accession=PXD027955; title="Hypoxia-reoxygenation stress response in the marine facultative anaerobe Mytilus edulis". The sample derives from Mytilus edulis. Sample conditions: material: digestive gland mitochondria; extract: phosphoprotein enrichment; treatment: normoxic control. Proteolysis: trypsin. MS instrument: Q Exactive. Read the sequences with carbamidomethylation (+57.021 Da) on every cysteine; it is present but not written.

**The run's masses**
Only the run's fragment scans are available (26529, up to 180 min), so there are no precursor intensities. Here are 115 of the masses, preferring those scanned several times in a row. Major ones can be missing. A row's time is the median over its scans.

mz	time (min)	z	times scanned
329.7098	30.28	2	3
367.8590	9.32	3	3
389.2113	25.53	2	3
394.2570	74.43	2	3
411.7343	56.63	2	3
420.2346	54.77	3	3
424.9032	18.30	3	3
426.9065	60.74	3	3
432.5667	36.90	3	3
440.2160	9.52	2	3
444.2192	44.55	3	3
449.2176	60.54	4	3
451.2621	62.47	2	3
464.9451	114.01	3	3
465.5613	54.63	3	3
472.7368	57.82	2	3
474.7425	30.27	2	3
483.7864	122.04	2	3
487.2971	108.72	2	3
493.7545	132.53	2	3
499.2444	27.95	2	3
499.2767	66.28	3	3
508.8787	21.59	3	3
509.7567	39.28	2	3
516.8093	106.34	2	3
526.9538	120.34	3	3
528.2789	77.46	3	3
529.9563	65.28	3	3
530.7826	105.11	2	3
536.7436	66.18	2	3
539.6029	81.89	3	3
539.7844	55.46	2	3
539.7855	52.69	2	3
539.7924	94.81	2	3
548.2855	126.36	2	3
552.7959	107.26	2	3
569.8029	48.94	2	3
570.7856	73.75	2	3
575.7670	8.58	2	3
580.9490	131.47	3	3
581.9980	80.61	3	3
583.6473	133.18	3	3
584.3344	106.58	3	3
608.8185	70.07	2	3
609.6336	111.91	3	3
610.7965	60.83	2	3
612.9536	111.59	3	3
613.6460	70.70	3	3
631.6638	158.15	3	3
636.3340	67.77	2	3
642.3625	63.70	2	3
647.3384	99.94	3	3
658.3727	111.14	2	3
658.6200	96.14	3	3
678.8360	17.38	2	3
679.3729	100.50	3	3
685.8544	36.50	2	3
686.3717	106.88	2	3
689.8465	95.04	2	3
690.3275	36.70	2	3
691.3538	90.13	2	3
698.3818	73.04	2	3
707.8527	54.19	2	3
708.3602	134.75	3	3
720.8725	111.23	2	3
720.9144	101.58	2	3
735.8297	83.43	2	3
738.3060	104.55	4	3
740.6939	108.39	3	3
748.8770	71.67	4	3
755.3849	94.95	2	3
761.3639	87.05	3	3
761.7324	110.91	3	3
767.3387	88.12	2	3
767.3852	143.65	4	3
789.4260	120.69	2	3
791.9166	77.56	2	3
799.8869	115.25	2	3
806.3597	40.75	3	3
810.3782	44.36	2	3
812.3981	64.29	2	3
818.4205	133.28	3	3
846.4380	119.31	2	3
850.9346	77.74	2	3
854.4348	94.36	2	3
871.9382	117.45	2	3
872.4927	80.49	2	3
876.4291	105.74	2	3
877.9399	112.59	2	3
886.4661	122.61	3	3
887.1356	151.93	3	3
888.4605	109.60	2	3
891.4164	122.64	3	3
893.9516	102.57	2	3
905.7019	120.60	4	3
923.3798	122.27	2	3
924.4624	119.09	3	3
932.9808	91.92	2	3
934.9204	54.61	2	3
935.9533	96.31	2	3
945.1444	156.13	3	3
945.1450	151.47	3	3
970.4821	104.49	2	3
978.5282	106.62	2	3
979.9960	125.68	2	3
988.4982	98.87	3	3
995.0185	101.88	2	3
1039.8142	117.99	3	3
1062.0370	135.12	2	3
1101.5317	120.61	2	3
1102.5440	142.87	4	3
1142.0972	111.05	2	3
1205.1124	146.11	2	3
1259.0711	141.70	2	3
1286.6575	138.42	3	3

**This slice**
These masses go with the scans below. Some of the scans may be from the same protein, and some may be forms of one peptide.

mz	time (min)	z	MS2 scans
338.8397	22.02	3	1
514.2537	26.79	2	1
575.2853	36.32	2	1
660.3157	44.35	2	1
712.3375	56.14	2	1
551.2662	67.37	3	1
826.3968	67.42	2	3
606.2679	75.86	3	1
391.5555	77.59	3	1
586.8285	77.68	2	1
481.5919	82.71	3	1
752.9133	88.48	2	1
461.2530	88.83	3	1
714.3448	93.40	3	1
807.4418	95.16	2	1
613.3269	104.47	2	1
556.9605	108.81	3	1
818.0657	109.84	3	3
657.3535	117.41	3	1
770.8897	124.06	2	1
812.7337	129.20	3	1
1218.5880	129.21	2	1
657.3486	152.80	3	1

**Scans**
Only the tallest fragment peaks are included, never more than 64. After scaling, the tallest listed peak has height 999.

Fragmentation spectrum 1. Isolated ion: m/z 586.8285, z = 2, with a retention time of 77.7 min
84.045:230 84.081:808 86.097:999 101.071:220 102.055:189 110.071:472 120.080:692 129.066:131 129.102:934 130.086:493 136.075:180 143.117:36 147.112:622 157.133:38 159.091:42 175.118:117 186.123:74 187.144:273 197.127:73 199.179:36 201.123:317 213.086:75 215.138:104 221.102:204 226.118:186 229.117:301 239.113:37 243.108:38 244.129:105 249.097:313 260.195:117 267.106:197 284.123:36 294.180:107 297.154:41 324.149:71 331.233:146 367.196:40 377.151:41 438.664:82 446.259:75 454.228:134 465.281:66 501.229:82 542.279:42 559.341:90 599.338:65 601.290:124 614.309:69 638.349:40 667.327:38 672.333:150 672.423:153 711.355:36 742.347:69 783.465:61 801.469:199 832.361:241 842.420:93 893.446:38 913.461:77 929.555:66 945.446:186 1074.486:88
Top hit: GADKELLDALK (99%)
Peak annotations:
84.045 230 E-H2O immonium
84.081 808 K-NH3 immonium
86.097 999 L/I immonium
101.071 220 a2
102.055 189 E immonium
110.071 472 ?
120.080 692 ?
129.066 131 b2
129.102 934 y1-H2O
130.086 493 y1-NH3
136.075 180 ?
143.117 36 ?
147.112 622 y1
157.133 38 ?
159.091 42 ?
175.118 117 ?
186.123 74 ?
187.144 273 ?
197.127 73 ?
199.179 36 ?
201.123 317 ?
213.086 75 ?
215.138 104 ?
221.102 204 ?
226.118 186 ?
229.117 301 ?
239.113 37 ?
243.108 38 ?
244.129 105 ?
249.097 313 ?
260.195 117 y2
267.106 197 ?
284.123 36 ?
294.180 107 ?
297.154 41 ?
324.149 71 ?
331.233 146 y3
367.196 40 ?
377.151 41 ?
438.664 82 ?
446.259 75 y4
454.228 134 ?
465.281 66 y8^2+
501.229 82 b5
542.279 42 ?
559.341 90 y5
599.338 65 ?
601.290 124 ?
614.309 69 b6
638.349 40 ?
667.327 38 ?
672.333 150 ?
672.423 153 y6
711.355 36 ?
742.347 69 ?
783.465 61 y7-H2O
801.469 199 y7
832.361 241 ?
842.420 93 b8
893.446 38 ?
913.461 77 b9
929.555 66 y8
945.446 186 ?
1074.486 88 ?
Looks chimeric with: VELCAFSGYK, charge 2, m/z 587.28; its peaks: 229.117 -> b2, 367.196 -> y3, 454.228 -> y4, 672.333 -> y6, 832.361 -> y7, 945.446 -> y8, 1074.486 -> y9

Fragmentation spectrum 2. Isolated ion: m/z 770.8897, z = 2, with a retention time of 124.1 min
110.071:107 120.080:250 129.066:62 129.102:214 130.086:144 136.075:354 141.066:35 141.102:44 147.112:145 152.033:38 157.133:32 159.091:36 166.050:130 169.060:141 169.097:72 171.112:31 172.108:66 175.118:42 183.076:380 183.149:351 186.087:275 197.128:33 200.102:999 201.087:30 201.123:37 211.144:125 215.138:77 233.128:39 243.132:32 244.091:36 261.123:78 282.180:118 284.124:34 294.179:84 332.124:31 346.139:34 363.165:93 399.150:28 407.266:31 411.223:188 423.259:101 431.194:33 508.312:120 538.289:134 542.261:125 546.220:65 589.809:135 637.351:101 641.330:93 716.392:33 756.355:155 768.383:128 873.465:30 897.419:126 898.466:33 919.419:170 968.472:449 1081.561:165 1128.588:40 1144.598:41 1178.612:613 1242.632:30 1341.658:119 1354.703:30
Top hit: AQYPIAEMVDYLK (99%)
Peak annotations:
110.071 107 ?
120.080 250 ?
129.066 62 ?
129.102 214 y1-H2O
130.086 144 y1-NH3
136.075 354 Y immonium
141.066 35 ?
141.102 44 ?
147.112 145 y1
152.033 38 ?
157.133 32 ?
159.091 36 ?
166.050 130 ?
169.060 141 ?
169.097 72 ?
171.112 31 ?
172.108 66 a2
175.118 42 ?
183.076 380 b2-NH3
183.149 351 int PI-CO
186.087 275 ?
197.128 33 ?
200.102 999 b2
201.087 30 int AE
201.123 37 ?
211.144 125 int PI
215.138 77 ?
233.128 39 int YP-CO
243.132 32 ?
244.091 36 ?
261.123 78 int YP
282.180 118 int PIA
284.124 34 ?
294.179 84 ?
332.124 31 int AEM
346.139 34 b3-NH3
363.165 93 b3
399.150 28 ?
407.266 31 ?
411.223 188 int PIAE
423.259 101 y3
431.194 33 int AEMV
508.312 120 ?
538.289 134 y4
542.261 125 int PIAEM
546.220 65 ?
589.809 135 y10^2+
637.351 101 y5
641.330 93 int PIAEMV
716.392 33 ?
756.355 155 b7-NH3
768.383 128 y6
873.465 30 ?
897.419 126 ?
898.466 33 ?
919.419 170 ?
968.472 449 y8
1081.561 165 y9
1128.588 40 ?
1144.598 41 ?
1178.612 613 y10
1242.632 30 ?
1341.658 119 y11
1354.703 30 ?

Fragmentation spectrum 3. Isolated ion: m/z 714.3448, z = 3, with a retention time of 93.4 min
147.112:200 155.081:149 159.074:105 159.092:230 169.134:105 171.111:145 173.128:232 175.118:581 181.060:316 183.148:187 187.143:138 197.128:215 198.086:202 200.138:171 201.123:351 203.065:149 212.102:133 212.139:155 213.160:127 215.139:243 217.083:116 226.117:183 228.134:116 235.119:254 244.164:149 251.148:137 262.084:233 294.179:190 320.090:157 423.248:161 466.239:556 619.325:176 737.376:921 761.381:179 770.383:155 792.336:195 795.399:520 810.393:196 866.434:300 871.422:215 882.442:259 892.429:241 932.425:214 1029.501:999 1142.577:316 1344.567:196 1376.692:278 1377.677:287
Top hit: NM(+15.99)YELPPHIYAITDGAYR via the M+1 peak (99%)
Peak annotations:
147.112 200 ?
155.081 149 ?
159.074 105 ?
159.092 230 ?
169.134 105 ?
171.111 145 ?
173.128 232 ?
175.118 581 y1
181.060 316 ?
183.148 187 ?
187.143 138 ?
197.128 215 ?
198.086 202 b2-CH4SO
200.138 171 ?
201.123 351 ?
203.065 149 ?
212.102 133 ?
212.139 155 ?
213.160 127 ?
215.139 243 ?
217.083 116 ?
226.117 183 ?
228.134 116 ?
235.119 254 ?
244.164 149 ?
251.148 137 ?
262.084 233 b2
294.179 190 ?
320.090 157 ?
423.248 161 ?
466.239 556 y4
619.325 176 ?
737.376 921 y13^2+
761.381 179 ?
770.383 155 ?
792.336 195 ?
795.399 520 y7
810.393 196 ?
866.434 300 y8
871.422 215 ?
882.442 259 ?
892.429 241 ?
932.425 214 ?
1029.501 999 y9
1142.577 316 y10
1344.567 196 ?
1376.692 278 y12
1377.677 287 ?

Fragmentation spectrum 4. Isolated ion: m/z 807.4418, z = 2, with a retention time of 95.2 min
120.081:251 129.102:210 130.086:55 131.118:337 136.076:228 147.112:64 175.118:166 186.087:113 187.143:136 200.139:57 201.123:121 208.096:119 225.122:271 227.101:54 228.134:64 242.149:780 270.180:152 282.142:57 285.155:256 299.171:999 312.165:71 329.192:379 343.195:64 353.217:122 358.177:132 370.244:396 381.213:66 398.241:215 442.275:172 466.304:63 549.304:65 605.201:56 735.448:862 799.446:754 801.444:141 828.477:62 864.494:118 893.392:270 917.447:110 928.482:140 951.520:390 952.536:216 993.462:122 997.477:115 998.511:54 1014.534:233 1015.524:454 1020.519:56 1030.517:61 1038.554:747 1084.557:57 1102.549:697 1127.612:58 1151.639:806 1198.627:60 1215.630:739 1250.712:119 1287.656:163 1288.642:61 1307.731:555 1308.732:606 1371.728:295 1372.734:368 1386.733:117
Top hit: LQGVLSSEPLM(+15.99)LPGR via the M+1 peak (98%)
Peak annotations:
120.081 251 ?
129.102 210 ?
130.086 55 ?
131.118 337 ?
136.076 228 ?
147.112 64 ?
175.118 166 y1
186.087 113 int QG
187.143 136 ?
200.139 57 ?
201.123 121 int LS
208.096 119 ?
225.122 271 b2-NH3
227.101 54 int EP
228.134 64 ?
242.149 780 b2
270.180 152 int GVL
282.142 57 b3-NH3
285.155 256 int QGV
299.171 999 b3
312.165 71 y3-NH3
329.192 379 y3
343.195 64 ?
353.217 122 ?
358.177 132 int PLM(+15.99)
370.244 396 a4
381.213 66 b4-NH3
398.241 215 b4
442.275 172 y4
466.304 63 ?
549.304 65 ?
605.201 56 ?
735.448 862 y7-CH4SO
799.446 754 y7
801.444 141 ?
828.477 62 ?
864.494 118 y8-CH4SO
893.392 270 ?
917.447 110 ?
928.482 140 y8
951.520 390 y9-CH4SO
952.536 216 ?
993.462 122 ?
997.477 115 ?
998.511 54 ?
1014.534 233 ?
1015.524 454 y9
1020.519 56 ?
1030.517 61 ?
1038.554 747 y10-CH4SO
1084.557 57 ?
1102.549 697 y10
1127.612 58 ?
1151.639 806 y11-CH4SO
1198.627 60 ?
1215.630 739 y11
1250.712 119 y12-CH4SO
1287.656 163 ?
1288.642 61 ?
1307.731 555 y13-CH4SO
1308.732 606 y13-CH4SO M+1
1371.728 295 y13
1372.734 368 y13 M+1
1386.733 117 ?

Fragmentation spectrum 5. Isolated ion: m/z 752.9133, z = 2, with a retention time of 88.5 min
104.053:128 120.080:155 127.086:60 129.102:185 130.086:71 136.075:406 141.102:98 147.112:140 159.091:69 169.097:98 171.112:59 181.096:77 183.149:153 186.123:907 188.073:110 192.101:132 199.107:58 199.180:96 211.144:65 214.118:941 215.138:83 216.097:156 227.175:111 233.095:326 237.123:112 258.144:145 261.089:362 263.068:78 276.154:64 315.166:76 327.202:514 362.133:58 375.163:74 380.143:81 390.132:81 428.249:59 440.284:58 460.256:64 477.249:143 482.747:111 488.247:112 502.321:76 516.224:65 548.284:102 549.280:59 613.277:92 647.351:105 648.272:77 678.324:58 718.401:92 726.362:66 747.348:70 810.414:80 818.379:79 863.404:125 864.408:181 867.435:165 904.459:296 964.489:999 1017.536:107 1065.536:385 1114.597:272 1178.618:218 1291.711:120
Top hit: NVIITPGYGLCVAK (99%)
Peak annotations:
104.053 128 ?
120.080 155 ?
127.086 60 ?
129.102 185 y1-H2O
130.086 71 y1-NH3
136.075 406 Y immonium
141.102 98 ?
147.112 140 y1
159.091 69 ?
169.097 98 ?
171.112 59 int GL
181.096 77 int TP-H2O
183.149 153 ?
186.123 907 a2
188.073 110 ?
192.101 132 ?
199.107 58 int TP
199.180 96 int II-CO
211.144 65 ?
214.118 941 b2
215.138 83 int IT
216.097 156 ?
227.175 111 int II
233.095 326 ?
237.123 112 ?
258.144 145 ?
261.089 362 ?
263.068 78 ?
276.154 64 ?
315.166 76 ?
327.202 514 b3
362.133 58 ?
375.163 74 int PGYG
380.143 81 ?
390.132 81 ?
428.249 59 ?
440.284 58 b4
460.256 64 ?
477.249 143 y4
482.747 111 y9^2+
488.247 112 int PGYGL
502.321 76 ?
516.224 65 ?
548.284 102 ?
549.280 59 ?
613.277 92 ?
647.351 105 y6
648.272 77 ?
678.324 58 ?
718.401 92 ?
726.362 66 ?
747.348 70 ?
810.414 80 y7
818.379 79 ?
863.404 125 ?
864.408 181 ?
867.435 165 y8
904.459 296 ?
964.489 999 y9
1017.536 107 ?
1065.536 385 y10
1114.597 272 ?
1178.618 218 y11
1291.711 120 y12
Looks chimeric with: MEEPLGETDLIEK, charge 2, m/z 752.36; its peaks: 261.089 -> b2, 276.154 -> y2, 390.132 -> b3, 502.321 -> y4, 904.459 -> y8, 1017.536 -> y9, 1114.597 -> y10

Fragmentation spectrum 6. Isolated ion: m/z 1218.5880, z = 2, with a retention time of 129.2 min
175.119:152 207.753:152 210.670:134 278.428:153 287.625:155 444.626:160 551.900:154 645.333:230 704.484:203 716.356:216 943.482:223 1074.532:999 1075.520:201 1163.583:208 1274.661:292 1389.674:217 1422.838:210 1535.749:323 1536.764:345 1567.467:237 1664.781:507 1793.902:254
Top hit: GTLGEADKEFNSIMNLANEVQR (90%)
Peak annotations:
175.119 152 y1
207.753 152 ?
210.670 134 ?
278.428 153 ?
287.625 155 ?
444.626 160 ?
551.900 154 ?
645.333 230 y5
704.484 203 ?
716.356 216 y6
943.482 223 y8
1074.532 999 y9
1075.520 201 ?
1163.583 208 ?
1274.661 292 y11
1389.674 217 ?
1422.838 210 ?
1535.749 323 y13
1536.764 345 y13 M+1
1567.467 237 ?
1664.781 507 y14
1793.902 254 ?

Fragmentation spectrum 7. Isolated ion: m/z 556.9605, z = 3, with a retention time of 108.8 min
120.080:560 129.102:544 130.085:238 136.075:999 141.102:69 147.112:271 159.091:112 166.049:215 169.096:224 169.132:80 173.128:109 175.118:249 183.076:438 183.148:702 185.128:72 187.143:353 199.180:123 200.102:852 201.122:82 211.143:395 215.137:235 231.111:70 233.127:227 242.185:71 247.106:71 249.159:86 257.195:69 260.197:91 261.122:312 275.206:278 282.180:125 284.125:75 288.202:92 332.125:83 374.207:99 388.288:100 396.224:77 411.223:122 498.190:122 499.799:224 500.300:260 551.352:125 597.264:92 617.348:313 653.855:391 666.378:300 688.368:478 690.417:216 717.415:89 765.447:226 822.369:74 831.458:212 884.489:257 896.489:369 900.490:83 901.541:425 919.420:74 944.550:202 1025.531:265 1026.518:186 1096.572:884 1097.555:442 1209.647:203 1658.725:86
Compared with scan 2, the neutral mass is about 128.09 Da heavier. The peaks in common include that scan's b2 and y1. Shifted by that mass: scan 2's y3 to 551.352 (y4 here), y4 to 666.378 (y5 here), y5 to 765.447 (y6 here), y6 to 896.489 (y7 here), y8 to 1096.572 (y9 here).
Top hit: AQYPIAEMVDYLKK (99%)
Peak annotations:
120.080 560 ?
129.102 544 y1-H2O
130.085 238 y1-NH3
136.075 999 Y immonium
141.102 69 ?
147.112 271 y1
159.091 112 ?
166.049 215 ?
169.096 224 ?
169.132 80 ?
173.128 109 ?
175.118 249 ?
183.076 438 b2-NH3
183.148 702 ?
185.128 72 ?
187.143 353 ?
199.180 123 ?
200.102 852 b2
201.122 82 ?
211.143 395 ?
215.137 235 ?
231.111 70 ?
233.127 227 ?
242.185 71 ?
247.106 71 ?
249.159 86 ?
257.195 69 y2-H2O
260.197 91 ?
261.122 312 ?
275.206 278 y2
282.180 125 int PIA
284.125 75 ?
288.202 92 ?
332.125 83 int AEM
374.207 99 int YPI
388.288 100 y3
396.224 77 ?
411.223 122 int PIAE
498.190 122 ?
499.799 224 ?
500.300 260 ?
551.352 125 y4
597.264 92 ?
617.348 313 ?
653.855 391 y11^2+
666.378 300 y5
688.368 478 ?
690.417 216 ?
717.415 89 ?
765.447 226 y6
822.369 74 ?
831.458 212 ?
884.489 257 ?
896.489 369 y7
900.490 83 ?
901.541 425 ?
919.420 74 ?
944.550 202 ?
1025.531 265 y8
1026.518 186 ?
1096.572 884 y9
1097.555 442 ?
1209.647 203 y10
1658.725 86 ?

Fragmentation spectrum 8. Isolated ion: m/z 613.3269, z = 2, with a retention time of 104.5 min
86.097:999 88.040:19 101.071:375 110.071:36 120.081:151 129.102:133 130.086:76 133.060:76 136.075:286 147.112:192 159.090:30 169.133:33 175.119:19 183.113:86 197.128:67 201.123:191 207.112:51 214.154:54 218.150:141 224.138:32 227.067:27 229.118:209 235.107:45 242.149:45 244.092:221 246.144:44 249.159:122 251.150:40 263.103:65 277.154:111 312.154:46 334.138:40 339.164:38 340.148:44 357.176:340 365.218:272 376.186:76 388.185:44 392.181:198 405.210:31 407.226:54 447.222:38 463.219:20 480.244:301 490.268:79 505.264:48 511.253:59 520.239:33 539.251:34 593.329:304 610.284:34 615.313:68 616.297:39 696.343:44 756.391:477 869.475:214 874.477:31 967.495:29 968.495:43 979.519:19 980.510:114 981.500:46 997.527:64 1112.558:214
Top hit: IDQLYLDFAK (99%)
Peak annotations:
86.097 999 L/I immonium
88.040 19 D immonium
101.071 375 Q immonium
110.071 36 ?
120.081 151 F immonium
129.102 133 y1-H2O
130.086 76 y1-NH3
133.060 76 ?
136.075 286 Y immonium
147.112 192 y1
159.090 30 ?
169.133 33 ?
175.119 19 ?
183.113 86 ?
197.128 67 ?
201.123 191 a2
207.112 51 ?
214.154 54 int QL-CO
218.150 141 y2
224.138 32 ?
227.067 27 ?
229.118 209 b2
235.107 45 int DF-CO
242.149 45 int QL
244.092 221 int DQ
246.144 44 ?
249.159 122 int LY-CO
251.150 40 ?
263.103 65 int DF
277.154 111 int LY
312.154 46 ?
334.138 40 int DFA
339.164 38 b3-H2O
340.148 44 b3-NH3
357.176 340 b3
365.218 272 y3
376.186 76 int LDF
388.185 44 ?
392.181 198 int YLD
405.210 31 int QLY
407.226 54 ?
447.222 38 int LDFA
463.219 20 y4-NH3
480.244 301 y4
490.268 79 y8-H2O^2+
505.264 48 int LYLD
511.253 59 ?
520.239 33 int DQLY
539.251 34 int YLDF
593.329 304 y5
610.284 34 ?
615.313 68 b5-H2O
616.297 39 b5-NH3
696.343 44 ?
756.391 477 y6
869.475 214 y7
874.477 31 ?
967.495 29 ?
968.495 43 ?
979.519 19 y8-H2O
980.510 114 y8-NH3
981.500 46 ?
997.527 64 y8
1112.558 214 y9

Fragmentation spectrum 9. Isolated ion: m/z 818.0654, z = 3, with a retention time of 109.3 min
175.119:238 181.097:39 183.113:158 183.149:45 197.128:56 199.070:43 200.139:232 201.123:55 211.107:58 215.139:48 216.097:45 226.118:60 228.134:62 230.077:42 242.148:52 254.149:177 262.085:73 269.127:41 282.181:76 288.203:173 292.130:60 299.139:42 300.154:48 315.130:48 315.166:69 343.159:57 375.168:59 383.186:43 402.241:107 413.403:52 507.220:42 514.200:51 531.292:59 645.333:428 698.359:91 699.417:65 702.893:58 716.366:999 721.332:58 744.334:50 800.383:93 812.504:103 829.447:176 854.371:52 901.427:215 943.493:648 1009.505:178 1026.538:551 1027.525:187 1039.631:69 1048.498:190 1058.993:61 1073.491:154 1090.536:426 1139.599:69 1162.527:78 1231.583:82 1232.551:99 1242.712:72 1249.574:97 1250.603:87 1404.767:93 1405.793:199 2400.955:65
Relative to scan 6, this peptide measures about 16.01 Da heavier. Recurring here: scan 6's y1, y5, y6 and y8. Moved by the same mass: scan 6's y9 to 1090.536.
Top hit: GTLGEADKEFNSIM(+15.99)NLANEVQR (99%)
Peak annotations:
175.119 238 y1
181.097 39 ?
183.113 158 int SI-H2O
183.149 45 ?
197.128 56 int TL-H2O
199.070 43 ?
200.139 232 int NL-CO
201.123 55 int SI
211.107 58 ?
215.139 48 int TL
216.097 45 ?
226.118 60 ?
228.134 62 int NL
230.077 42 ?
242.148 52 ?
254.149 177 b3-H2O
262.085 73 int M(+15.99)N
269.127 41 ?
282.181 76 ?
288.203 173 ?
292.130 60 ?
299.139 42 ?
300.154 48 int LGE
315.130 48 int ANE
315.166 69 int ADK
343.159 57 int NEV
375.168 59 int IM(+15.99)N
383.186 43 ?
402.241 107 y3
413.403 52 ?
507.220 42 ?
514.200 51 ?
531.292 59 y4
645.333 428 y5
698.359 91 y6-H2O
699.417 65 ?
702.893 58 ?
716.366 999 y6
721.332 58 ?
744.334 50 ?
800.383 93 ?
812.504 103 ?
829.447 176 y7
854.371 52 ?
901.427 215 b9
943.493 648 y8
1009.505 178 ?
1026.538 551 y9-CH4SO
1027.525 187 ?
1039.631 69 ?
1048.498 190 b10
1058.993 61 ?
1073.491 154 y9-NH3
1090.536 426 y9
1139.599 69 ?
1162.527 78 b11
1231.583 82 b12-H2O
1232.551 99 b12-NH3
1242.712 72 ?
1249.574 97 b12
1250.603 87 ?
1404.767 93 ?
1405.793 199 ?
2400.955 65 ?

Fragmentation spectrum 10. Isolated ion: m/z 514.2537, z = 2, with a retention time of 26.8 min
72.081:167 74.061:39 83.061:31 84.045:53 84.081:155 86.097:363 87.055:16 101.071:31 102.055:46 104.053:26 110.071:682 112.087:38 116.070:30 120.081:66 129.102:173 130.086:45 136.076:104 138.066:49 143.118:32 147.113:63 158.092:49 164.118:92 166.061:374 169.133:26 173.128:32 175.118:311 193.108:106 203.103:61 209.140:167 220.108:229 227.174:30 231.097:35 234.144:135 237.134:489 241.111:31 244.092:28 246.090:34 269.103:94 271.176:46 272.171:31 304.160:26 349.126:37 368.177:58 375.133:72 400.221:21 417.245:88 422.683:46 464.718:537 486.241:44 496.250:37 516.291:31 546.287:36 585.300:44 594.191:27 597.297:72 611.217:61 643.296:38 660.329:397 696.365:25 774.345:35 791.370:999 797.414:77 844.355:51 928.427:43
Top hit: VHMNELER (99%)
Peak annotations:
72.081 167 V immonium
74.061 39 ?
83.061 31 ?
84.045 53 E-H2O immonium
84.081 155 ?
86.097 363 L/I immonium
87.055 16 N immonium
101.071 31 ?
102.055 46 E immonium
104.053 26 M immonium
110.071 682 H immonium
112.087 38 R-NH3 immonium
116.070 30 ?
120.081 66 ?
129.102 173 ?
130.086 45 ?
136.076 104 ?
138.066 49 ?
143.118 32 ?
147.113 63 ?
158.092 49 y1-NH3
164.118 92 ?
166.061 374 ?
169.133 26 ?
173.128 32 ?
175.118 311 y1
193.108 106 ?
203.103 61 ?
209.140 167 a2
220.108 229 ?
227.174 30 ?
231.097 35 ?
234.144 135 ?
237.134 489 b2
241.111 31 ?
244.092 28 int NE
246.090 34 int MN
269.103 94 ?
271.176 46 ?
272.171 31 ?
304.160 26 y2
349.126 37 ?
368.177 58 b3
375.133 72 int MNE
400.221 21 y3-NH3
417.245 88 y3
422.683 46 ?
464.718 537 y7^2+
486.241 44 ?
496.250 37 ?
516.291 31 ?
546.287 36 y4
585.300 44 ?
594.191 27 ?
597.297 72 ?
611.217 61 ?
643.296 38 ?
660.329 397 y5
696.365 25 ?
774.345 35 y6-NH3
791.370 999 y6
797.414 77 ?
844.355 51 ?
928.427 43 y7

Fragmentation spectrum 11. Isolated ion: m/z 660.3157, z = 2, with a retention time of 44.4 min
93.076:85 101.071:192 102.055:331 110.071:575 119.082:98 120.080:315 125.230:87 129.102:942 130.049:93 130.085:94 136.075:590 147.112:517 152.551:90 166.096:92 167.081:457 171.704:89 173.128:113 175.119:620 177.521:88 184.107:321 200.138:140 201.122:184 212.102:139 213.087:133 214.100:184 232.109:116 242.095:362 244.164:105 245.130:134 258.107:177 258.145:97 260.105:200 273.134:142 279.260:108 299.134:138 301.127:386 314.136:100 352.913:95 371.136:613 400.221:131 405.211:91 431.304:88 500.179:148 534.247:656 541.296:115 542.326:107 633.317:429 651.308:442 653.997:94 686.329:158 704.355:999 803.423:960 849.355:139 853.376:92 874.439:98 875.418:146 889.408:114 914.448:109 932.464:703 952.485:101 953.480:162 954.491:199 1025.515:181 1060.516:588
Top hit: QMQEVAVETER (99%)
Peak annotations:
93.076 85 ?
101.071 192 a1
102.055 331 E immonium
110.071 575 ?
119.082 98 ?
120.080 315 ?
125.230 87 ?
129.102 942 ?
130.049 93 ?
130.085 94 ?
136.075 590 ?
147.112 517 ?
152.551 90 ?
166.096 92 ?
167.081 457 ?
171.704 89 ?
173.128 113 ?
175.119 620 y1
177.521 88 ?
184.107 321 ?
200.138 140 ?
201.122 184 ?
212.102 139 ?
213.087 133 ?
214.100 184 ?
232.109 116 a2
242.095 362 b2-H2O
244.164 105 ?
245.130 134 ?
258.107 177 int QE
258.145 97 ?
260.105 200 b2
273.134 142 ?
279.260 108 ?
299.134 138 ?
301.127 386 ?
314.136 100 ?
352.913 95 ?
371.136 613 b3-NH3
400.221 131 ?
405.211 91 y3
431.304 88 ?
500.179 148 b4-NH3
534.247 656 y4
541.296 115 ?
542.326 107 ?
633.317 429 y5
651.308 442 parent-H2O^2+
653.997 94 ?
686.329 158 ?
704.355 999 y6
803.423 960 y7
849.355 139 ?
853.376 92 ?
874.439 98 ?
875.418 146 ?
889.408 114 ?
914.448 109 y8-H2O
932.464 703 y8
952.485 101 ?
953.480 162 ?
954.491 199 ?
1025.515 181 ?
1060.516 588 y9

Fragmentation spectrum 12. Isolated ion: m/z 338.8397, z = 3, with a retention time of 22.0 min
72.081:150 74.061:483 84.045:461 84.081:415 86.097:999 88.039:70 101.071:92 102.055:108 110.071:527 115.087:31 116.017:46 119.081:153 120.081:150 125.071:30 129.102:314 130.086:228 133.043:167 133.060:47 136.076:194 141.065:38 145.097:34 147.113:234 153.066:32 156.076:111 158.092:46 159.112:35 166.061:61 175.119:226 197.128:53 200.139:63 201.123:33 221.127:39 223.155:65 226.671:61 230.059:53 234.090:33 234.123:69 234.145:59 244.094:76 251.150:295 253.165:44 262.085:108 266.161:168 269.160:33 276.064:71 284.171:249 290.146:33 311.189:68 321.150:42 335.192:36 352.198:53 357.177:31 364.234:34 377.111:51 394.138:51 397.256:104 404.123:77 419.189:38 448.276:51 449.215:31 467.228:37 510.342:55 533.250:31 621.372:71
Top hit: TCDQLLHK (99%)
Peak annotations:
72.081 150 ?
74.061 483 y1^2+
84.045 461 Q-NH3 immonium
84.081 415 K-NH3 immonium
86.097 999 L/I immonium
88.039 70 D immonium
101.071 92 Q immonium
102.055 108 ?
110.071 527 H immonium
115.087 31 ?
116.017 46 ?
119.081 153 ?
120.081 150 ?
125.071 30 ?
129.102 314 y1-H2O
130.086 228 y1-NH3
133.043 167 C(cam) immonium
133.060 47 ?
136.076 194 ?
141.065 38 ?
145.097 34 ?
147.113 234 y1
153.066 32 ?
156.076 111 ?
158.092 46 ?
159.112 35 ?
166.061 61 ?
175.119 226 ?
197.128 53 ?
200.139 63 ?
201.123 33 ?
221.127 39 ?
223.155 65 int LH-CO
226.671 61 ?
230.059 53 ?
234.090 33 a2
234.123 69 ?
234.145 59 ?
244.094 76 int DQ
251.150 295 int LH
253.165 44 ?
262.085 108 b2
266.161 168 y2-H2O
269.160 33 ?
276.064 71 int CD
284.171 249 y2
290.146 33 ?
311.189 68 y5-NH3^2+
321.150 42 ?
335.192 36 ?
352.198 53 ?
357.177 31 int DQL
364.234 34 int LLH
377.111 51 b3
394.138 51 ?
397.256 104 y3
404.123 77 int CDQ
419.189 38 ?
448.276 51 ?
449.215 31 ?
467.228 37 ?
510.342 55 y4
533.250 31 ?
621.372 71 y5-NH3

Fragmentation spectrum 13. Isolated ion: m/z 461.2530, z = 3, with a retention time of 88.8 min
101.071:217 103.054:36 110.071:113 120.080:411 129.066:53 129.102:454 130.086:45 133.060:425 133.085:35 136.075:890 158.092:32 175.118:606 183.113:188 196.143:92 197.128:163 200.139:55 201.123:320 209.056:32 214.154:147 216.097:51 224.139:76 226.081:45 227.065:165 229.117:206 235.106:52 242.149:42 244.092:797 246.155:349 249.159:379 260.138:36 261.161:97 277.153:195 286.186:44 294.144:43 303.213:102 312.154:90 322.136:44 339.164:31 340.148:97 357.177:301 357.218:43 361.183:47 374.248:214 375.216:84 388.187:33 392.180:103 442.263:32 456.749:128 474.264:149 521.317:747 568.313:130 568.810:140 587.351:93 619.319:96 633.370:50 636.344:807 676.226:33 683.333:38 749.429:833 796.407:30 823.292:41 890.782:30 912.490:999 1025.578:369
Against scan 8, this peptide measures about 156.10 Da heavier. The peaks in common include scan 8's b2 and b3. Moved by the same mass: scan 8's y1 to 303.213 (y2 here), y2 to 374.248 (y3 here), y3 to 521.317 (y4 here), y4 to 636.344 (y5 here), y5 to 749.429 (y6 here).
Top hit: IDQLYLDFAKR (99%)
Peak annotations:
101.071 217 Q immonium
103.054 36 ?
110.071 113 ?
120.080 411 F immonium
129.066 53 ?
129.102 454 ?
130.086 45 ?
133.060 425 ?
133.085 35 ?
136.075 890 Y immonium
158.092 32 y1-NH3
175.118 606 y1
183.113 188 ?
196.143 92 ?
197.128 163 ?
200.139 55 int AK
201.123 320 a2
209.056 32 ?
214.154 147 int QL-CO
216.097 51 int DQ-CO
224.139 76 ?
226.081 45 ?
227.065 165 ?
229.117 206 b2
235.106 52 ?
242.149 42 int QL
244.092 797 int DQ
246.155 349 ?
249.159 379 int LY-CO
260.138 36 ?
261.161 97 y4^2+
277.153 195 int LY
286.186 44 y2-NH3
294.144 43 ?
303.213 102 y2
312.154 90 ?
322.136 44 ?
339.164 31 b3-H2O
340.148 97 b3-NH3
357.177 301 b3
357.218 43 ?
361.183 47 ?
374.248 214 y3
375.216 84 y6^2+
388.187 33 ?
392.180 103 int YLD
442.263 32 ?
456.749 128 y7^2+
474.264 149 ?
521.317 747 y4
568.313 130 y9-H2O^2+
568.810 140 y9-NH3^2+
587.351 93 ?
619.319 96 y5-NH3
633.370 50 ?
636.344 807 y5
676.226 33 ?
683.333 38 ?
749.429 833 y6
796.407 30 ?
823.292 41 ?
890.782 30 ?
912.490 999 y7
1025.578 369 y8

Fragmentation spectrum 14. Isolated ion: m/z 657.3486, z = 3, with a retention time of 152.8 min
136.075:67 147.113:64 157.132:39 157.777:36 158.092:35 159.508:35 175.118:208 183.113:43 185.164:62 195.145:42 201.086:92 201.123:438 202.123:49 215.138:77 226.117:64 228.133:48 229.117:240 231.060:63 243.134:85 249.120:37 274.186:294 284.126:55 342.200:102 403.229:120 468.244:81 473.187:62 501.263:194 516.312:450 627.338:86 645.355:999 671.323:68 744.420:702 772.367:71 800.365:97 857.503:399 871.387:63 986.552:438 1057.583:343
Top hit: IDLVDDELAELVELEVR (99%)
Peak annotations:
136.075 67 ?
147.113 64 ?
157.132 39 ?
157.777 36 ?
158.092 35 y1-NH3
159.508 35 ?
175.118 208 y1
183.113 43 ?
185.164 62 ?
195.145 42 ?
201.086 92 int AE
201.123 438 a2
202.123 49 ?
215.138 77 int EL-CO
226.117 64 ?
228.133 48 ?
229.117 240 b2
231.060 63 int DD
243.134 85 int EL
249.120 37 ?
274.186 294 y2
284.126 55 ?
342.200 102 b3
403.229 120 y3
468.244 81 ?
473.187 62 int DDEL
501.263 194 ?
516.312 450 y4
627.338 86 y5-H2O
645.355 999 y5
671.323 68 b6
744.420 702 y6
772.367 71 a7
800.365 97 b7
857.503 399 y7
871.387 63 ?
986.552 438 y8
1057.583 343 y9

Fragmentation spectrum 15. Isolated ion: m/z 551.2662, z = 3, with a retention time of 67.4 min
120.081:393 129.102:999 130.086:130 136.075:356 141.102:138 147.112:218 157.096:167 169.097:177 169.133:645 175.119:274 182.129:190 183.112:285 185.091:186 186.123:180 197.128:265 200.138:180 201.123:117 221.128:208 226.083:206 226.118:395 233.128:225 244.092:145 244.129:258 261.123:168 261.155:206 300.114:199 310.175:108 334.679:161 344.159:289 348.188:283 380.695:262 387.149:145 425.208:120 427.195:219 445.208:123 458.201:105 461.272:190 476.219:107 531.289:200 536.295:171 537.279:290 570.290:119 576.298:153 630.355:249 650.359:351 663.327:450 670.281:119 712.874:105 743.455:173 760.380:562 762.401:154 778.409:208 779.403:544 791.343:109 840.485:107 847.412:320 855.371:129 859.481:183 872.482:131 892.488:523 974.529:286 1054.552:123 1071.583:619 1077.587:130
Top hit: ENPYTTVSPSDISNK (99%)
Peak annotations:
120.081 393 ?
129.102 999 y1-H2O
130.086 130 y1-NH3
136.075 356 Y immonium
141.102 138 ?
147.112 218 y1
157.096 167 ?
169.097 177 ?
169.133 645 ?
175.119 274 ?
182.129 190 ?
183.112 285 ?
185.091 186 ?
186.123 180 ?
197.128 265 ?
200.138 180 ?
201.123 117 ?
221.128 208 ?
226.083 206 b2-H2O
226.118 395 ?
233.128 225 ?
244.092 145 b2
244.129 258 y2-NH3
261.123 168 ?
261.155 206 y2
300.114 199 ?
310.175 108 ?
334.679 161 ?
344.159 289 ?
348.188 283 y3
380.695 262 y7^2+
387.149 145 int SPSD
425.208 120 ?
427.195 219 ?
445.208 123 ?
458.201 105 ?
461.272 190 y4
476.219 107 ?
531.289 200 ?
536.295 171 ?
537.279 290 ?
570.290 119 ?
576.298 153 y5
630.355 249 ?
650.359 351 ?
663.327 450 y6
670.281 119 ?
712.874 105 ?
743.455 173 ?
760.380 562 y7
762.401 154 ?
778.409 208 ?
779.403 544 ?
791.343 109 ?
840.485 107 ?
847.412 320 y8
855.371 129 ?
859.481 183 ?
872.482 131 ?
892.488 523 ?
974.529 286 ?
1054.552 123 ?
1071.583 619 ?
1077.587 130 ?

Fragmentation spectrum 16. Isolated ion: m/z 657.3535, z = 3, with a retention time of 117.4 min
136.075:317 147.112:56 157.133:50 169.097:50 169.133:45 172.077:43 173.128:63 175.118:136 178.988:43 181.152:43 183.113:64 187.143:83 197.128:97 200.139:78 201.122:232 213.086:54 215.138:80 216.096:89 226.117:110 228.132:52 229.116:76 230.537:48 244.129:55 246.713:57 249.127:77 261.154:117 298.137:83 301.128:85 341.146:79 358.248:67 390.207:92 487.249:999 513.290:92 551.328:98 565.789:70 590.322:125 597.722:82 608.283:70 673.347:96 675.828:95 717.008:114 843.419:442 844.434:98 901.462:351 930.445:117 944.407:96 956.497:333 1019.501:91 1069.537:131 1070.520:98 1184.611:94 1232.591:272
Top hit: TNDKGIVDLIDLSVPENK (99%)
Peak annotations:
136.075 317 ?
147.112 56 y1
157.133 50 ?
169.097 50 ?
169.133 45 ?
172.077 43 ?
173.128 63 ?
175.118 136 ?
178.988 43 ?
181.152 43 ?
183.113 64 ?
187.143 83 ?
197.128 97 ?
200.139 78 ?
201.122 232 ?
213.086 54 ?
215.138 80 ?
216.096 89 b2
226.117 110 ?
228.132 52 ?
229.116 76 ?
230.537 48 ?
244.129 55 y4^2+
246.713 57 ?
249.127 77 ?
261.154 117 y2
298.137 83 ?
301.128 85 ?
341.146 79 int PEN
358.248 67 ?
390.207 92 ?
487.249 999 y4
513.290 92 ?
551.328 98 ?
565.789 70 ?
590.322 125 ?
597.722 82 ?
608.283 70 ?
673.347 96 y6
675.828 95 ?
717.008 114 ?
843.419 442 b8
844.434 98 ?
901.462 351 y8
930.445 117 ?
944.407 96 ?
956.497 333 b9
1019.501 91 ?
1069.537 131 ?
1070.520 98 ?
1184.611 94 b11
1232.591 272 ?

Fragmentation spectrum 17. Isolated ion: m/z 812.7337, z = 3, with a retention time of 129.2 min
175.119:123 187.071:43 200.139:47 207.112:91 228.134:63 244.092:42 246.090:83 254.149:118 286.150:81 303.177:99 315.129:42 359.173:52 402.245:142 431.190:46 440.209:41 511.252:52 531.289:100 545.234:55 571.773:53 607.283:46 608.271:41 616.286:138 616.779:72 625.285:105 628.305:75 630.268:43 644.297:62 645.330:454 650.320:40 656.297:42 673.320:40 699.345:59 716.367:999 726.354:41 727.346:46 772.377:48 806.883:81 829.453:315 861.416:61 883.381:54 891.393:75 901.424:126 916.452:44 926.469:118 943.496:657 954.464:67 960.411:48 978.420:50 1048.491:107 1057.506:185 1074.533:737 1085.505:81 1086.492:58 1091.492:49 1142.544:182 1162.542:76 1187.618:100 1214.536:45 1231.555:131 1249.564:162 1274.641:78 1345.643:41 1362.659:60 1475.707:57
The same neutral mass as scan 6, at another charge and at about the same time. The peaks in common include that scan's y1, y5, y6, y8, y9 and y11.
Top hit: GTLGEADKEFNSIMNLANEVQR (99%)
Peak annotations:
175.119 123 y1
187.071 43 int GE
200.139 47 int NL-CO
207.112 91 ?
228.134 63 int NL
244.092 42 int NE
246.090 83 int MN
254.149 118 b3-H2O
286.150 81 y2-NH3
303.177 99 y2
315.129 42 int ANE
359.173 52 int IMN
402.245 142 y3
431.190 46 ?
440.209 41 b5-H2O
511.252 52 b6-H2O
531.289 100 y4
545.234 55 ?
571.773 53 ?
607.283 46 ?
608.271 41 ?
616.286 138 b12-H2O^2+
616.779 72 b12-NH3^2+
625.285 105 b12^2+
628.305 75 y5-NH3
630.268 43 ?
644.297 62 ?
645.330 454 y5
650.320 40 ?
656.297 42 ?
673.320 40 b13-NH3^2+
699.345 59 y6-NH3
716.367 999 y6
726.354 41 ?
727.346 46 ?
772.377 48 b8
806.883 81 ?
829.453 315 y7
861.416 61 ?
883.381 54 ?
891.393 75 ?
901.424 126 b9
916.452 44 ?
926.469 118 y8-NH3
943.496 657 y8
954.464 67 y16^2+
960.411 48 ?
978.420 50 ?
1048.491 107 b10
1057.506 185 y9-NH3
1074.533 737 y9
1085.505 81 ?
1086.492 58 ?
1091.492 49 ?
1142.544 182 ?
1162.542 76 b11
1187.618 100 y10
1214.536 45 ?
1231.555 131 b12-H2O
1249.564 162 b12
1274.641 78 y11
1345.643 41 ?
1362.659 60 b13
1475.707 57 ?

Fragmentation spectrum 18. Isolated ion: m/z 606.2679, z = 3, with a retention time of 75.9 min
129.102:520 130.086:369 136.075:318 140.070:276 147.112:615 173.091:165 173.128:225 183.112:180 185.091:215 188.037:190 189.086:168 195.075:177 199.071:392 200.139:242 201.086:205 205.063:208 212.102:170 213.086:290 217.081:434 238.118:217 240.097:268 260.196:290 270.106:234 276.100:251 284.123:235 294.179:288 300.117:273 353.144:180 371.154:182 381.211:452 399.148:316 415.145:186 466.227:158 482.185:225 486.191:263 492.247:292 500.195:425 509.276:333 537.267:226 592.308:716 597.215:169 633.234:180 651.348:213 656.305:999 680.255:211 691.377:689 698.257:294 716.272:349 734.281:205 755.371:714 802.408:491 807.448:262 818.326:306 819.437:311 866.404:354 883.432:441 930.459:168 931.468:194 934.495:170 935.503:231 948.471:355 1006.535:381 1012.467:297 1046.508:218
Top hit: ETADTDTAEQVM(+15.99)QSFK (99%)
Peak annotations:
129.102 520 y1-H2O
130.086 369 y1-NH3
136.075 318 ?
140.070 276 ?
147.112 615 y1
173.091 165 ?
173.128 225 ?
183.112 180 ?
185.091 215 ?
188.037 190 ?
189.086 168 ?
195.075 177 ?
199.071 392 ?
200.139 242 ?
201.086 205 ?
205.063 208 ?
212.102 170 ?
213.086 290 b2-H2O
217.081 434 ?
238.118 217 ?
240.097 268 ?
260.196 290 ?
270.106 234 ?
276.100 251 ?
284.123 235 b3-H2O
294.179 288 y2
300.117 273 ?
353.144 180 ?
371.154 182 ?
381.211 452 y3
399.148 316 b4-H2O
415.145 186 ?
466.227 158 ?
482.185 225 ?
486.191 263 ?
492.247 292 y4-NH3
500.195 425 b5-H2O
509.276 333 ?
537.267 226 ?
592.308 716 y5-CH4SO
597.215 169 ?
633.234 180 b6
651.348 213 ?
656.305 999 y5
680.255 211 ?
691.377 689 y6-CH4SO
698.257 294 ?
716.272 349 b7-H2O
734.281 205 b7
755.371 714 y6
802.408 491 ?
807.448 262 ?
818.326 306 ?
819.437 311 y7-CH4SO
866.404 354 y7-NH3
883.432 441 y7
930.459 168 ?
931.468 194 ?
934.495 170 ?
935.503 231 ?
948.471 355 y8-CH4SO
1006.535 381 ?
1012.467 297 y8
1046.508 218 ?
Looks chimeric with: GM(+15.99)AGAGVLAGFDK, charge 2, m/z 605.30; its peaks: 205.063 -> b2, 276.100 -> b3, 466.227 -> y4, 537.267 -> y5, 934.495 -> y10

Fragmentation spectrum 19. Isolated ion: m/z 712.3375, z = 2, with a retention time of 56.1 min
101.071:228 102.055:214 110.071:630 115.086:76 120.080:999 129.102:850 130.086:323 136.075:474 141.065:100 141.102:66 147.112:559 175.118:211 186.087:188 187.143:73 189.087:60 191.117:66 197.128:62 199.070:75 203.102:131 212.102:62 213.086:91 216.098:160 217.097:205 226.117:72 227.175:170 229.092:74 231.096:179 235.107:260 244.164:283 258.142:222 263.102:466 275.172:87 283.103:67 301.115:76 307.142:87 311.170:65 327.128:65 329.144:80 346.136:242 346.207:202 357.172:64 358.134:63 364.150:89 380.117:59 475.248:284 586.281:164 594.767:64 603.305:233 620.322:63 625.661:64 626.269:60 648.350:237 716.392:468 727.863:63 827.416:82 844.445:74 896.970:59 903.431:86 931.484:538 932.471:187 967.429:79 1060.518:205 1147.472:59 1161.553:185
Top hit: FDTESQLQEAQK (99%)
Peak annotations:
101.071 228 Q immonium
102.055 214 E immonium
110.071 630 ?
115.086 76 ?
120.080 999 F immonium
129.102 850 y1-H2O
130.086 323 y1-NH3
136.075 474 ?
141.065 100 ?
141.102 66 ?
147.112 559 y1
175.118 211 ?
186.087 188 ?
187.143 73 ?
189.087 60 ?
191.117 66 ?
197.128 62 ?
199.070 75 ?
203.102 131 int TE-CO
212.102 62 ?
213.086 91 int TE-H2O
216.098 160 int SQ
217.097 205 ?
226.117 72 ?
227.175 170 ?
229.092 74 ?
231.096 179 int TE
235.107 260 a2
244.164 283 ?
258.142 222 y2-NH3
263.102 466 b2
275.172 87 y2
283.103 67 ?
301.115 76 ?
307.142 87 ?
311.170 65 ?
327.128 65 ?
329.144 80 int QEA
346.136 242 b3-H2O
346.207 202 y3
357.172 64 ?
358.134 63 ?
364.150 89 b3
380.117 59 ?
475.248 284 y4
586.281 164 y5-NH3
594.767 64 ?
603.305 233 y5
620.322 63 ?
625.661 64 ?
626.269 60 ?
648.350 237 ?
716.392 468 y6
727.863 63 ?
827.416 82 y7-NH3
844.445 74 y7
896.970 59 ?
903.431 86 ?
931.484 538 y8
932.471 187 ?
967.429 79 ?
1060.518 205 y9
1147.472 59 ?
1161.553 185 y10

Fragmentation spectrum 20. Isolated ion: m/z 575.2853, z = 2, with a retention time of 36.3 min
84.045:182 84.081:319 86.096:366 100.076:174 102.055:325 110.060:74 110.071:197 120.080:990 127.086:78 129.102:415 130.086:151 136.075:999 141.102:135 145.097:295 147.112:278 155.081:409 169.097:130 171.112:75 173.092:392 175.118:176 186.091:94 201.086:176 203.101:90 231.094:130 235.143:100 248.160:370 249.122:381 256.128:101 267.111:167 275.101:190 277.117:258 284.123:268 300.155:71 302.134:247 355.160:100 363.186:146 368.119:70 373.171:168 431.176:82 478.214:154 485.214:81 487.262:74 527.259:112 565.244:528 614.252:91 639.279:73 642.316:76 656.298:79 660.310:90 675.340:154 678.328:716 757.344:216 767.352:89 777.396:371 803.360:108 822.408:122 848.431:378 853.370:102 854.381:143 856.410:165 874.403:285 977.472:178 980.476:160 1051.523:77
Top hit: TTDQTIDVEK (40%); PASAFTSPAGSR via the M+1 peak (30%)
Peak annotations under the best match:
84.045 182 E-H2O immonium
84.081 319 K-NH3 immonium
86.096 366 L/I immonium
100.076 174 ?
102.055 325 E immonium
110.060 74 ?
110.071 197 ?
120.080 990 ?
127.086 78 ?
129.102 415 y1-H2O
130.086 151 y1-NH3
136.075 999 ?
141.102 135 ?
145.097 295 ?
147.112 278 y1
155.081 409 ?
169.097 130 ?
171.112 75 ?
173.092 392 ?
175.118 176 ?
186.091 94 ?
201.086 176 ?
203.101 90 b2
231.094 130 ?
235.143 100 ?
248.160 370 ?
249.122 381 ?
256.128 101 ?
267.111 167 ?
275.101 190 ?
277.117 258 ?
284.123 268 ?
300.155 71 ?
302.134 247 ?
355.160 100 ?
363.186 146 ?
368.119 70 ?
373.171 168 ?
431.176 82 ?
478.214 154 ?
485.214 81 ?
487.262 74 ?
527.259 112 ?
565.244 528 ?
614.252 91 ?
639.279 73 ?
642.316 76 b6-H2O
656.298 79 ?
660.310 90 b6
675.340 154 ?
678.328 716 ?
757.344 216 b7-H2O
767.352 89 ?
777.396 371 ?
803.360 108 ?
822.408 122 ?
848.431 378 ?
853.370 102 ?
854.381 143 ?
856.410 165 b8-H2O
874.403 285 b8
977.472 178 ?
980.476 160 ?
1051.523 77 ?

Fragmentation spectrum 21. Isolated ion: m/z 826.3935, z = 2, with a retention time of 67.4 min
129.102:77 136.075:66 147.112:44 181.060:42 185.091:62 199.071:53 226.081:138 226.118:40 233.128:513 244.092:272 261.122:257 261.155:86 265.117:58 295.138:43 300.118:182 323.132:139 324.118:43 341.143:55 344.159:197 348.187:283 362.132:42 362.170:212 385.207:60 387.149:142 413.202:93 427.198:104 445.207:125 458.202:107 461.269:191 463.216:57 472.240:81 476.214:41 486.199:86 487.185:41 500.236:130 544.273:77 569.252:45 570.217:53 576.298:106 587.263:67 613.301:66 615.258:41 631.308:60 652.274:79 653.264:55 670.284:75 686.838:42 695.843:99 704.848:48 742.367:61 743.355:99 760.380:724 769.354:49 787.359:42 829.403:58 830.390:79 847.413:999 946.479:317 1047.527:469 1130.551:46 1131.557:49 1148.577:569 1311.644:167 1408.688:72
Same neutral mass as scan 15, at another charge and at about the same time. The peaks in common include that scan's b2, y1, y2, y3, y4, y5, y7 and y8.
Top hit: ENPYTTVSPSDISNK (99%)
Peak annotations:
129.102 77 y1-H2O
136.075 66 Y immonium
147.112 44 y1
181.060 42 ?
185.091 62 int SP
199.071 53 ?
226.081 138 b2-H2O
226.118 40 ?
233.128 513 int PY-CO
244.092 272 b2
261.122 257 int PY
261.155 86 y2
265.117 58 int YT
295.138 43 ?
300.118 182 int PSD
323.132 139 b3-H2O
324.118 43 b3-NH3
341.143 55 b3
344.159 197 int PYT-H2O
348.187 283 y3
362.132 42 ?
362.170 212 int PYT
385.207 60 int TVSP
387.149 142 int SPSD
413.202 93 int PSDI
427.198 104 ?
445.207 125 ?
458.202 107 ?
461.269 191 y4
463.216 57 int PYTT
472.240 81 ?
476.214 41 int NPYT
486.199 86 b4-H2O
487.185 41 b4-NH3
500.236 130 int PSDIS
544.273 77 ?
569.252 45 ?
570.217 53 ?
576.298 106 y5
587.263 67 ?
613.301 66 ?
615.258 41 ?
631.308 60 ?
652.274 79 ?
653.264 55 ?
670.284 75 ?
686.838 42 ?
695.843 99 y13-H2O^2+
704.848 48 y13^2+
742.367 61 y7-H2O
743.355 99 y7-NH3
760.380 724 y7
769.354 49 ?
787.359 42 b7-H2O
829.403 58 y8-H2O
830.390 79 y8-NH3
847.413 999 y8
946.479 317 y9
1047.527 469 y10
1130.551 46 ?
1131.557 49 y11-NH3
1148.577 569 y11
1311.644 167 y12
1408.688 72 y13

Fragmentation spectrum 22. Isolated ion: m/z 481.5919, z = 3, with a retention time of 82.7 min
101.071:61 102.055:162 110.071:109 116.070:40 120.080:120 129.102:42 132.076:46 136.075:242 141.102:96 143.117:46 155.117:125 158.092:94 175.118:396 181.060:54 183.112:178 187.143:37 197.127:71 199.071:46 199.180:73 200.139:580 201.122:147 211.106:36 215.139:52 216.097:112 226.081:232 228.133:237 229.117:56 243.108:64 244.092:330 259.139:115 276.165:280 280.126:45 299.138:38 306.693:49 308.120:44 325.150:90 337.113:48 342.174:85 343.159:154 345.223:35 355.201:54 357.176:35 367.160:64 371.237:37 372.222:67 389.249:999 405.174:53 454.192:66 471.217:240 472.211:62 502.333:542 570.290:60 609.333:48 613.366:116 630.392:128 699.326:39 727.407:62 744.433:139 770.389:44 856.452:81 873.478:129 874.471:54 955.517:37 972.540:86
Top hit: NINEVENQILTR (99%)
Peak annotations:
101.071 61 Q immonium
102.055 162 E immonium
110.071 109 ?
116.070 40 ?
120.080 120 ?
129.102 42 ?
132.076 46 ?
136.075 242 ?
141.102 96 ?
143.117 46 ?
155.117 125 ?
158.092 94 y1-NH3
175.118 396 y1
181.060 54 ?
183.112 178 ?
187.143 37 int LT-CO
197.127 71 int LT-H2O
199.071 46 ?
199.180 73 ?
200.139 580 a2
201.122 147 int EV-CO
211.106 36 b2-NH3
215.139 52 int LT
216.097 112 int NE-CO
226.081 232 int NE-H2O
228.133 237 b2
229.117 56 int EV
243.108 64 int NQ
244.092 330 int NE
259.139 115 y2-NH3
276.165 280 y2
280.126 45 ?
299.138 38 ?
306.693 49 y5-H2O^2+
308.120 44 ?
325.150 90 b3-NH3
337.113 48 ?
342.174 85 b3
343.159 154 int NEV
345.223 35 ?
355.201 54 ?
357.176 35 int INE
367.160 64 ?
371.237 37 y3-H2O
372.222 67 y3-NH3
389.249 999 y3
405.174 53 ?
454.192 66 b4-NH3
471.217 240 b4
472.211 62 ?
502.333 542 y4
570.290 60 b5
609.333 48 ?
613.366 116 y5-NH3
630.392 128 y5
699.326 39 b6
727.407 62 y6-NH3
744.433 139 y6
770.389 44 ?
856.452 81 y7-NH3
873.478 129 y7
874.471 54 ?
955.517 37 y8-NH3
972.540 86 y8

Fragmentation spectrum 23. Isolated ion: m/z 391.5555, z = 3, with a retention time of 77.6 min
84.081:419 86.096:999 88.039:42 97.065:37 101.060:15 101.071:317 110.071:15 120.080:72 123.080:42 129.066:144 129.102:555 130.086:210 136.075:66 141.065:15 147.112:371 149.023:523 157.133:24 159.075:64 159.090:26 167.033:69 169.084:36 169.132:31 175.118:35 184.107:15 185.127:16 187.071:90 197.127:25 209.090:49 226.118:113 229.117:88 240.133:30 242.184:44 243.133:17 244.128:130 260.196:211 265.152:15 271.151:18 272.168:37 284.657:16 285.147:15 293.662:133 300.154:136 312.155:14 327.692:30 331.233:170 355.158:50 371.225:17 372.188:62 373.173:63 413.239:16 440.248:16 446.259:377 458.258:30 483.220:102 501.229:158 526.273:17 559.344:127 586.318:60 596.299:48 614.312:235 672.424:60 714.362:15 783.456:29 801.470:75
Same neutral mass as scan 1, at another charge and at about the same time. The peaks in common include that scan's b6, y1, y2, y3, y4, y5, y6 and y7.
Top hit: GADKELLDALK (99%)
Peak annotations:
84.081 419 K-NH3 immonium
86.096 999 L/I immonium
88.039 42 D immonium
97.065 37 ?
101.060 15 ?
101.071 317 a2
110.071 15 ?
120.080 72 ?
123.080 42 ?
129.066 144 b2
129.102 555 y1-H2O
130.086 210 y1-NH3
136.075 66 ?
141.065 15 ?
147.112 371 y1
149.023 523 ?
157.133 24 int AL-CO
159.075 64 int AD-CO
159.090 26 ?
167.033 69 ?
169.084 36 ?
169.132 31 ?
175.118 35 ?
184.107 15 ?
185.127 16 int AL
187.071 90 int AD
197.127 25 ?
209.090 49 ?
226.118 113 ?
229.117 88 int LD
240.133 30 ?
242.184 44 y2-H2O
243.133 17 int EL
244.128 130 int DK
260.196 211 y2
265.152 15 ?
271.151 18 ?
272.168 37 ?
284.657 16 ?
285.147 15 ?
293.662 133 ?
300.154 136 int LDA
312.155 14 ?
327.692 30 ?
331.233 170 y3
355.158 50 b4-NH3
371.225 17 int KEL
372.188 62 b4
373.173 63 int DKE
413.239 16 int LLDA
440.248 16 ?
446.259 377 y4
458.258 30 ?
483.220 102 b5-H2O
501.229 158 b5
526.273 17 ?
559.344 127 y5
586.318 60 a6
596.299 48 b6-H2O
614.312 235 b6
672.424 60 y6
714.362 15 ?
783.456 29 y7-H2O
801.470 75 y7

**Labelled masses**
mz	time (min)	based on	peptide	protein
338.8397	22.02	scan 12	TCDQLLHK	proton-translocating NAD(P)(+) transhydrogenase (A0A8S3VGK0)
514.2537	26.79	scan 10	VHMNELER	F-actin cross-linking protein (A0A8S3Q5J1)
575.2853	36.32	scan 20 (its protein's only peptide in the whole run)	TTDQTIDVEK (only a guess)	Uncharacterized protein (A0A8S3UZ86), if the peptide is right (rests on one peptide)
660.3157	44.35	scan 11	QMQEVAVETER	MTPAP (A0A8S3RTG5)
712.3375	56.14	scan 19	FDTESQLQEAQK	MTPAP (A0A8S3RTG5)
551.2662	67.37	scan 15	ENPYTTVSPSDISNK	F-actin cross-linking protein (A0A8S3Q5J1)
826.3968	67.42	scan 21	ENPYTTVSPSDISNK	F-actin cross-linking protein (A0A8S3Q5J1)
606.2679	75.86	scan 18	ETADTDTAEQVM(+15.99)QSFK	F-actin cross-linking protein (A0A8S3Q5J1)
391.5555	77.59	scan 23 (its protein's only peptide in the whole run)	GADKELLDALK	MYO1 (A0A8S3TLV4) (rests on one peptide)
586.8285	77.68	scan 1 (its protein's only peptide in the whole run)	GADKELLDALK	MYO1 (A0A8S3TLV4) (rests on one peptide)
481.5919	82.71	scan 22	NINEVENQILTR	F-actin cross-linking protein (A0A8S3Q5J1)
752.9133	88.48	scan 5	NVIITPGYGLCVAK	proton-translocating NAD(P)(+) transhydrogenase (A0A8S3VGK0)
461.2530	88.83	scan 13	IDQLYLDFAKR	F-actin cross-linking protein (A0A8S3Q5J1)
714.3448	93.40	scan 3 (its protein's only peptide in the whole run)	NM(+15.99)YELPPHIYAITDGAYR via the M+1 peak	MYO1 (A0A8S3TLV4) (rests on one peptide)
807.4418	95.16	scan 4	LQGVLSSEPLM(+15.99)LPGR via the M+1 peak	proton-translocating NAD(P)(+) transhydrogenase (A0A8S3VGK0)
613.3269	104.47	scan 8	IDQLYLDFAK	F-actin cross-linking protein (A0A8S3Q5J1)
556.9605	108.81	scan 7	AQYPIAEMVDYLKK	proton-translocating NAD(P)(+) transhydrogenase (A0A8S3VGK0)
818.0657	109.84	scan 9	GTLGEADKEFNSIM(+15.99)NLANEVQR	F-actin cross-linking protein (A0A8S3Q5J1)
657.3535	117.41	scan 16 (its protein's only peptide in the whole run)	TNDKGIVDLIDLSVPENK	Oxidation resistance protein 1 (A0A8S3SL46) (rests on one peptide)
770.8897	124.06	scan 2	AQYPIAEMVDYLK	proton-translocating NAD(P)(+) transhydrogenase (A0A8S3VGK0)
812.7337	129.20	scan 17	GTLGEADKEFNSIMNLANEVQR	F-actin cross-linking protein (A0A8S3Q5J1)
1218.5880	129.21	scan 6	GTLGEADKEFNSIMNLANEVQR	F-actin cross-linking protein (A0A8S3Q5J1)
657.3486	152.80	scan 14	IDLVDDELAELVELEVR	protein-synthesizing GTPase (A0A8S3R1R2)

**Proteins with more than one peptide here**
- Scans 1, 3 and 23: 2 peptides of MYO1 (MEDL_47298, A0A8S3TLV4). These scans cover residues 76-93 and 214-224 of its 267 residues.
- Scans 2, 4, 5, 7 and 12: 5 peptides of proton-translocating NAD(P)(+) transhydrogenase (MEDL_67650, A0A8S3VGK0). These scans cover residues 62-76, 225-252 and 336-343 of its 351 residues.
- Scans 6, 8, 9, 10, 13, 15, 17, 18, 21 and 22: 7 peptides of F-actin cross-linking protein (MEDL_7186, A0A8S3Q5J1). These scans cover residues 504-514, 553-574, 585-599, 679-686, 723-734 and 815-830 of its 888 residues.
- Scans 11 and 19: 2 peptides of MTPAP (MEDL_24112, A0A8S3RTG5). These scans cover residues 134-145 and 542-552 of its 739 residues.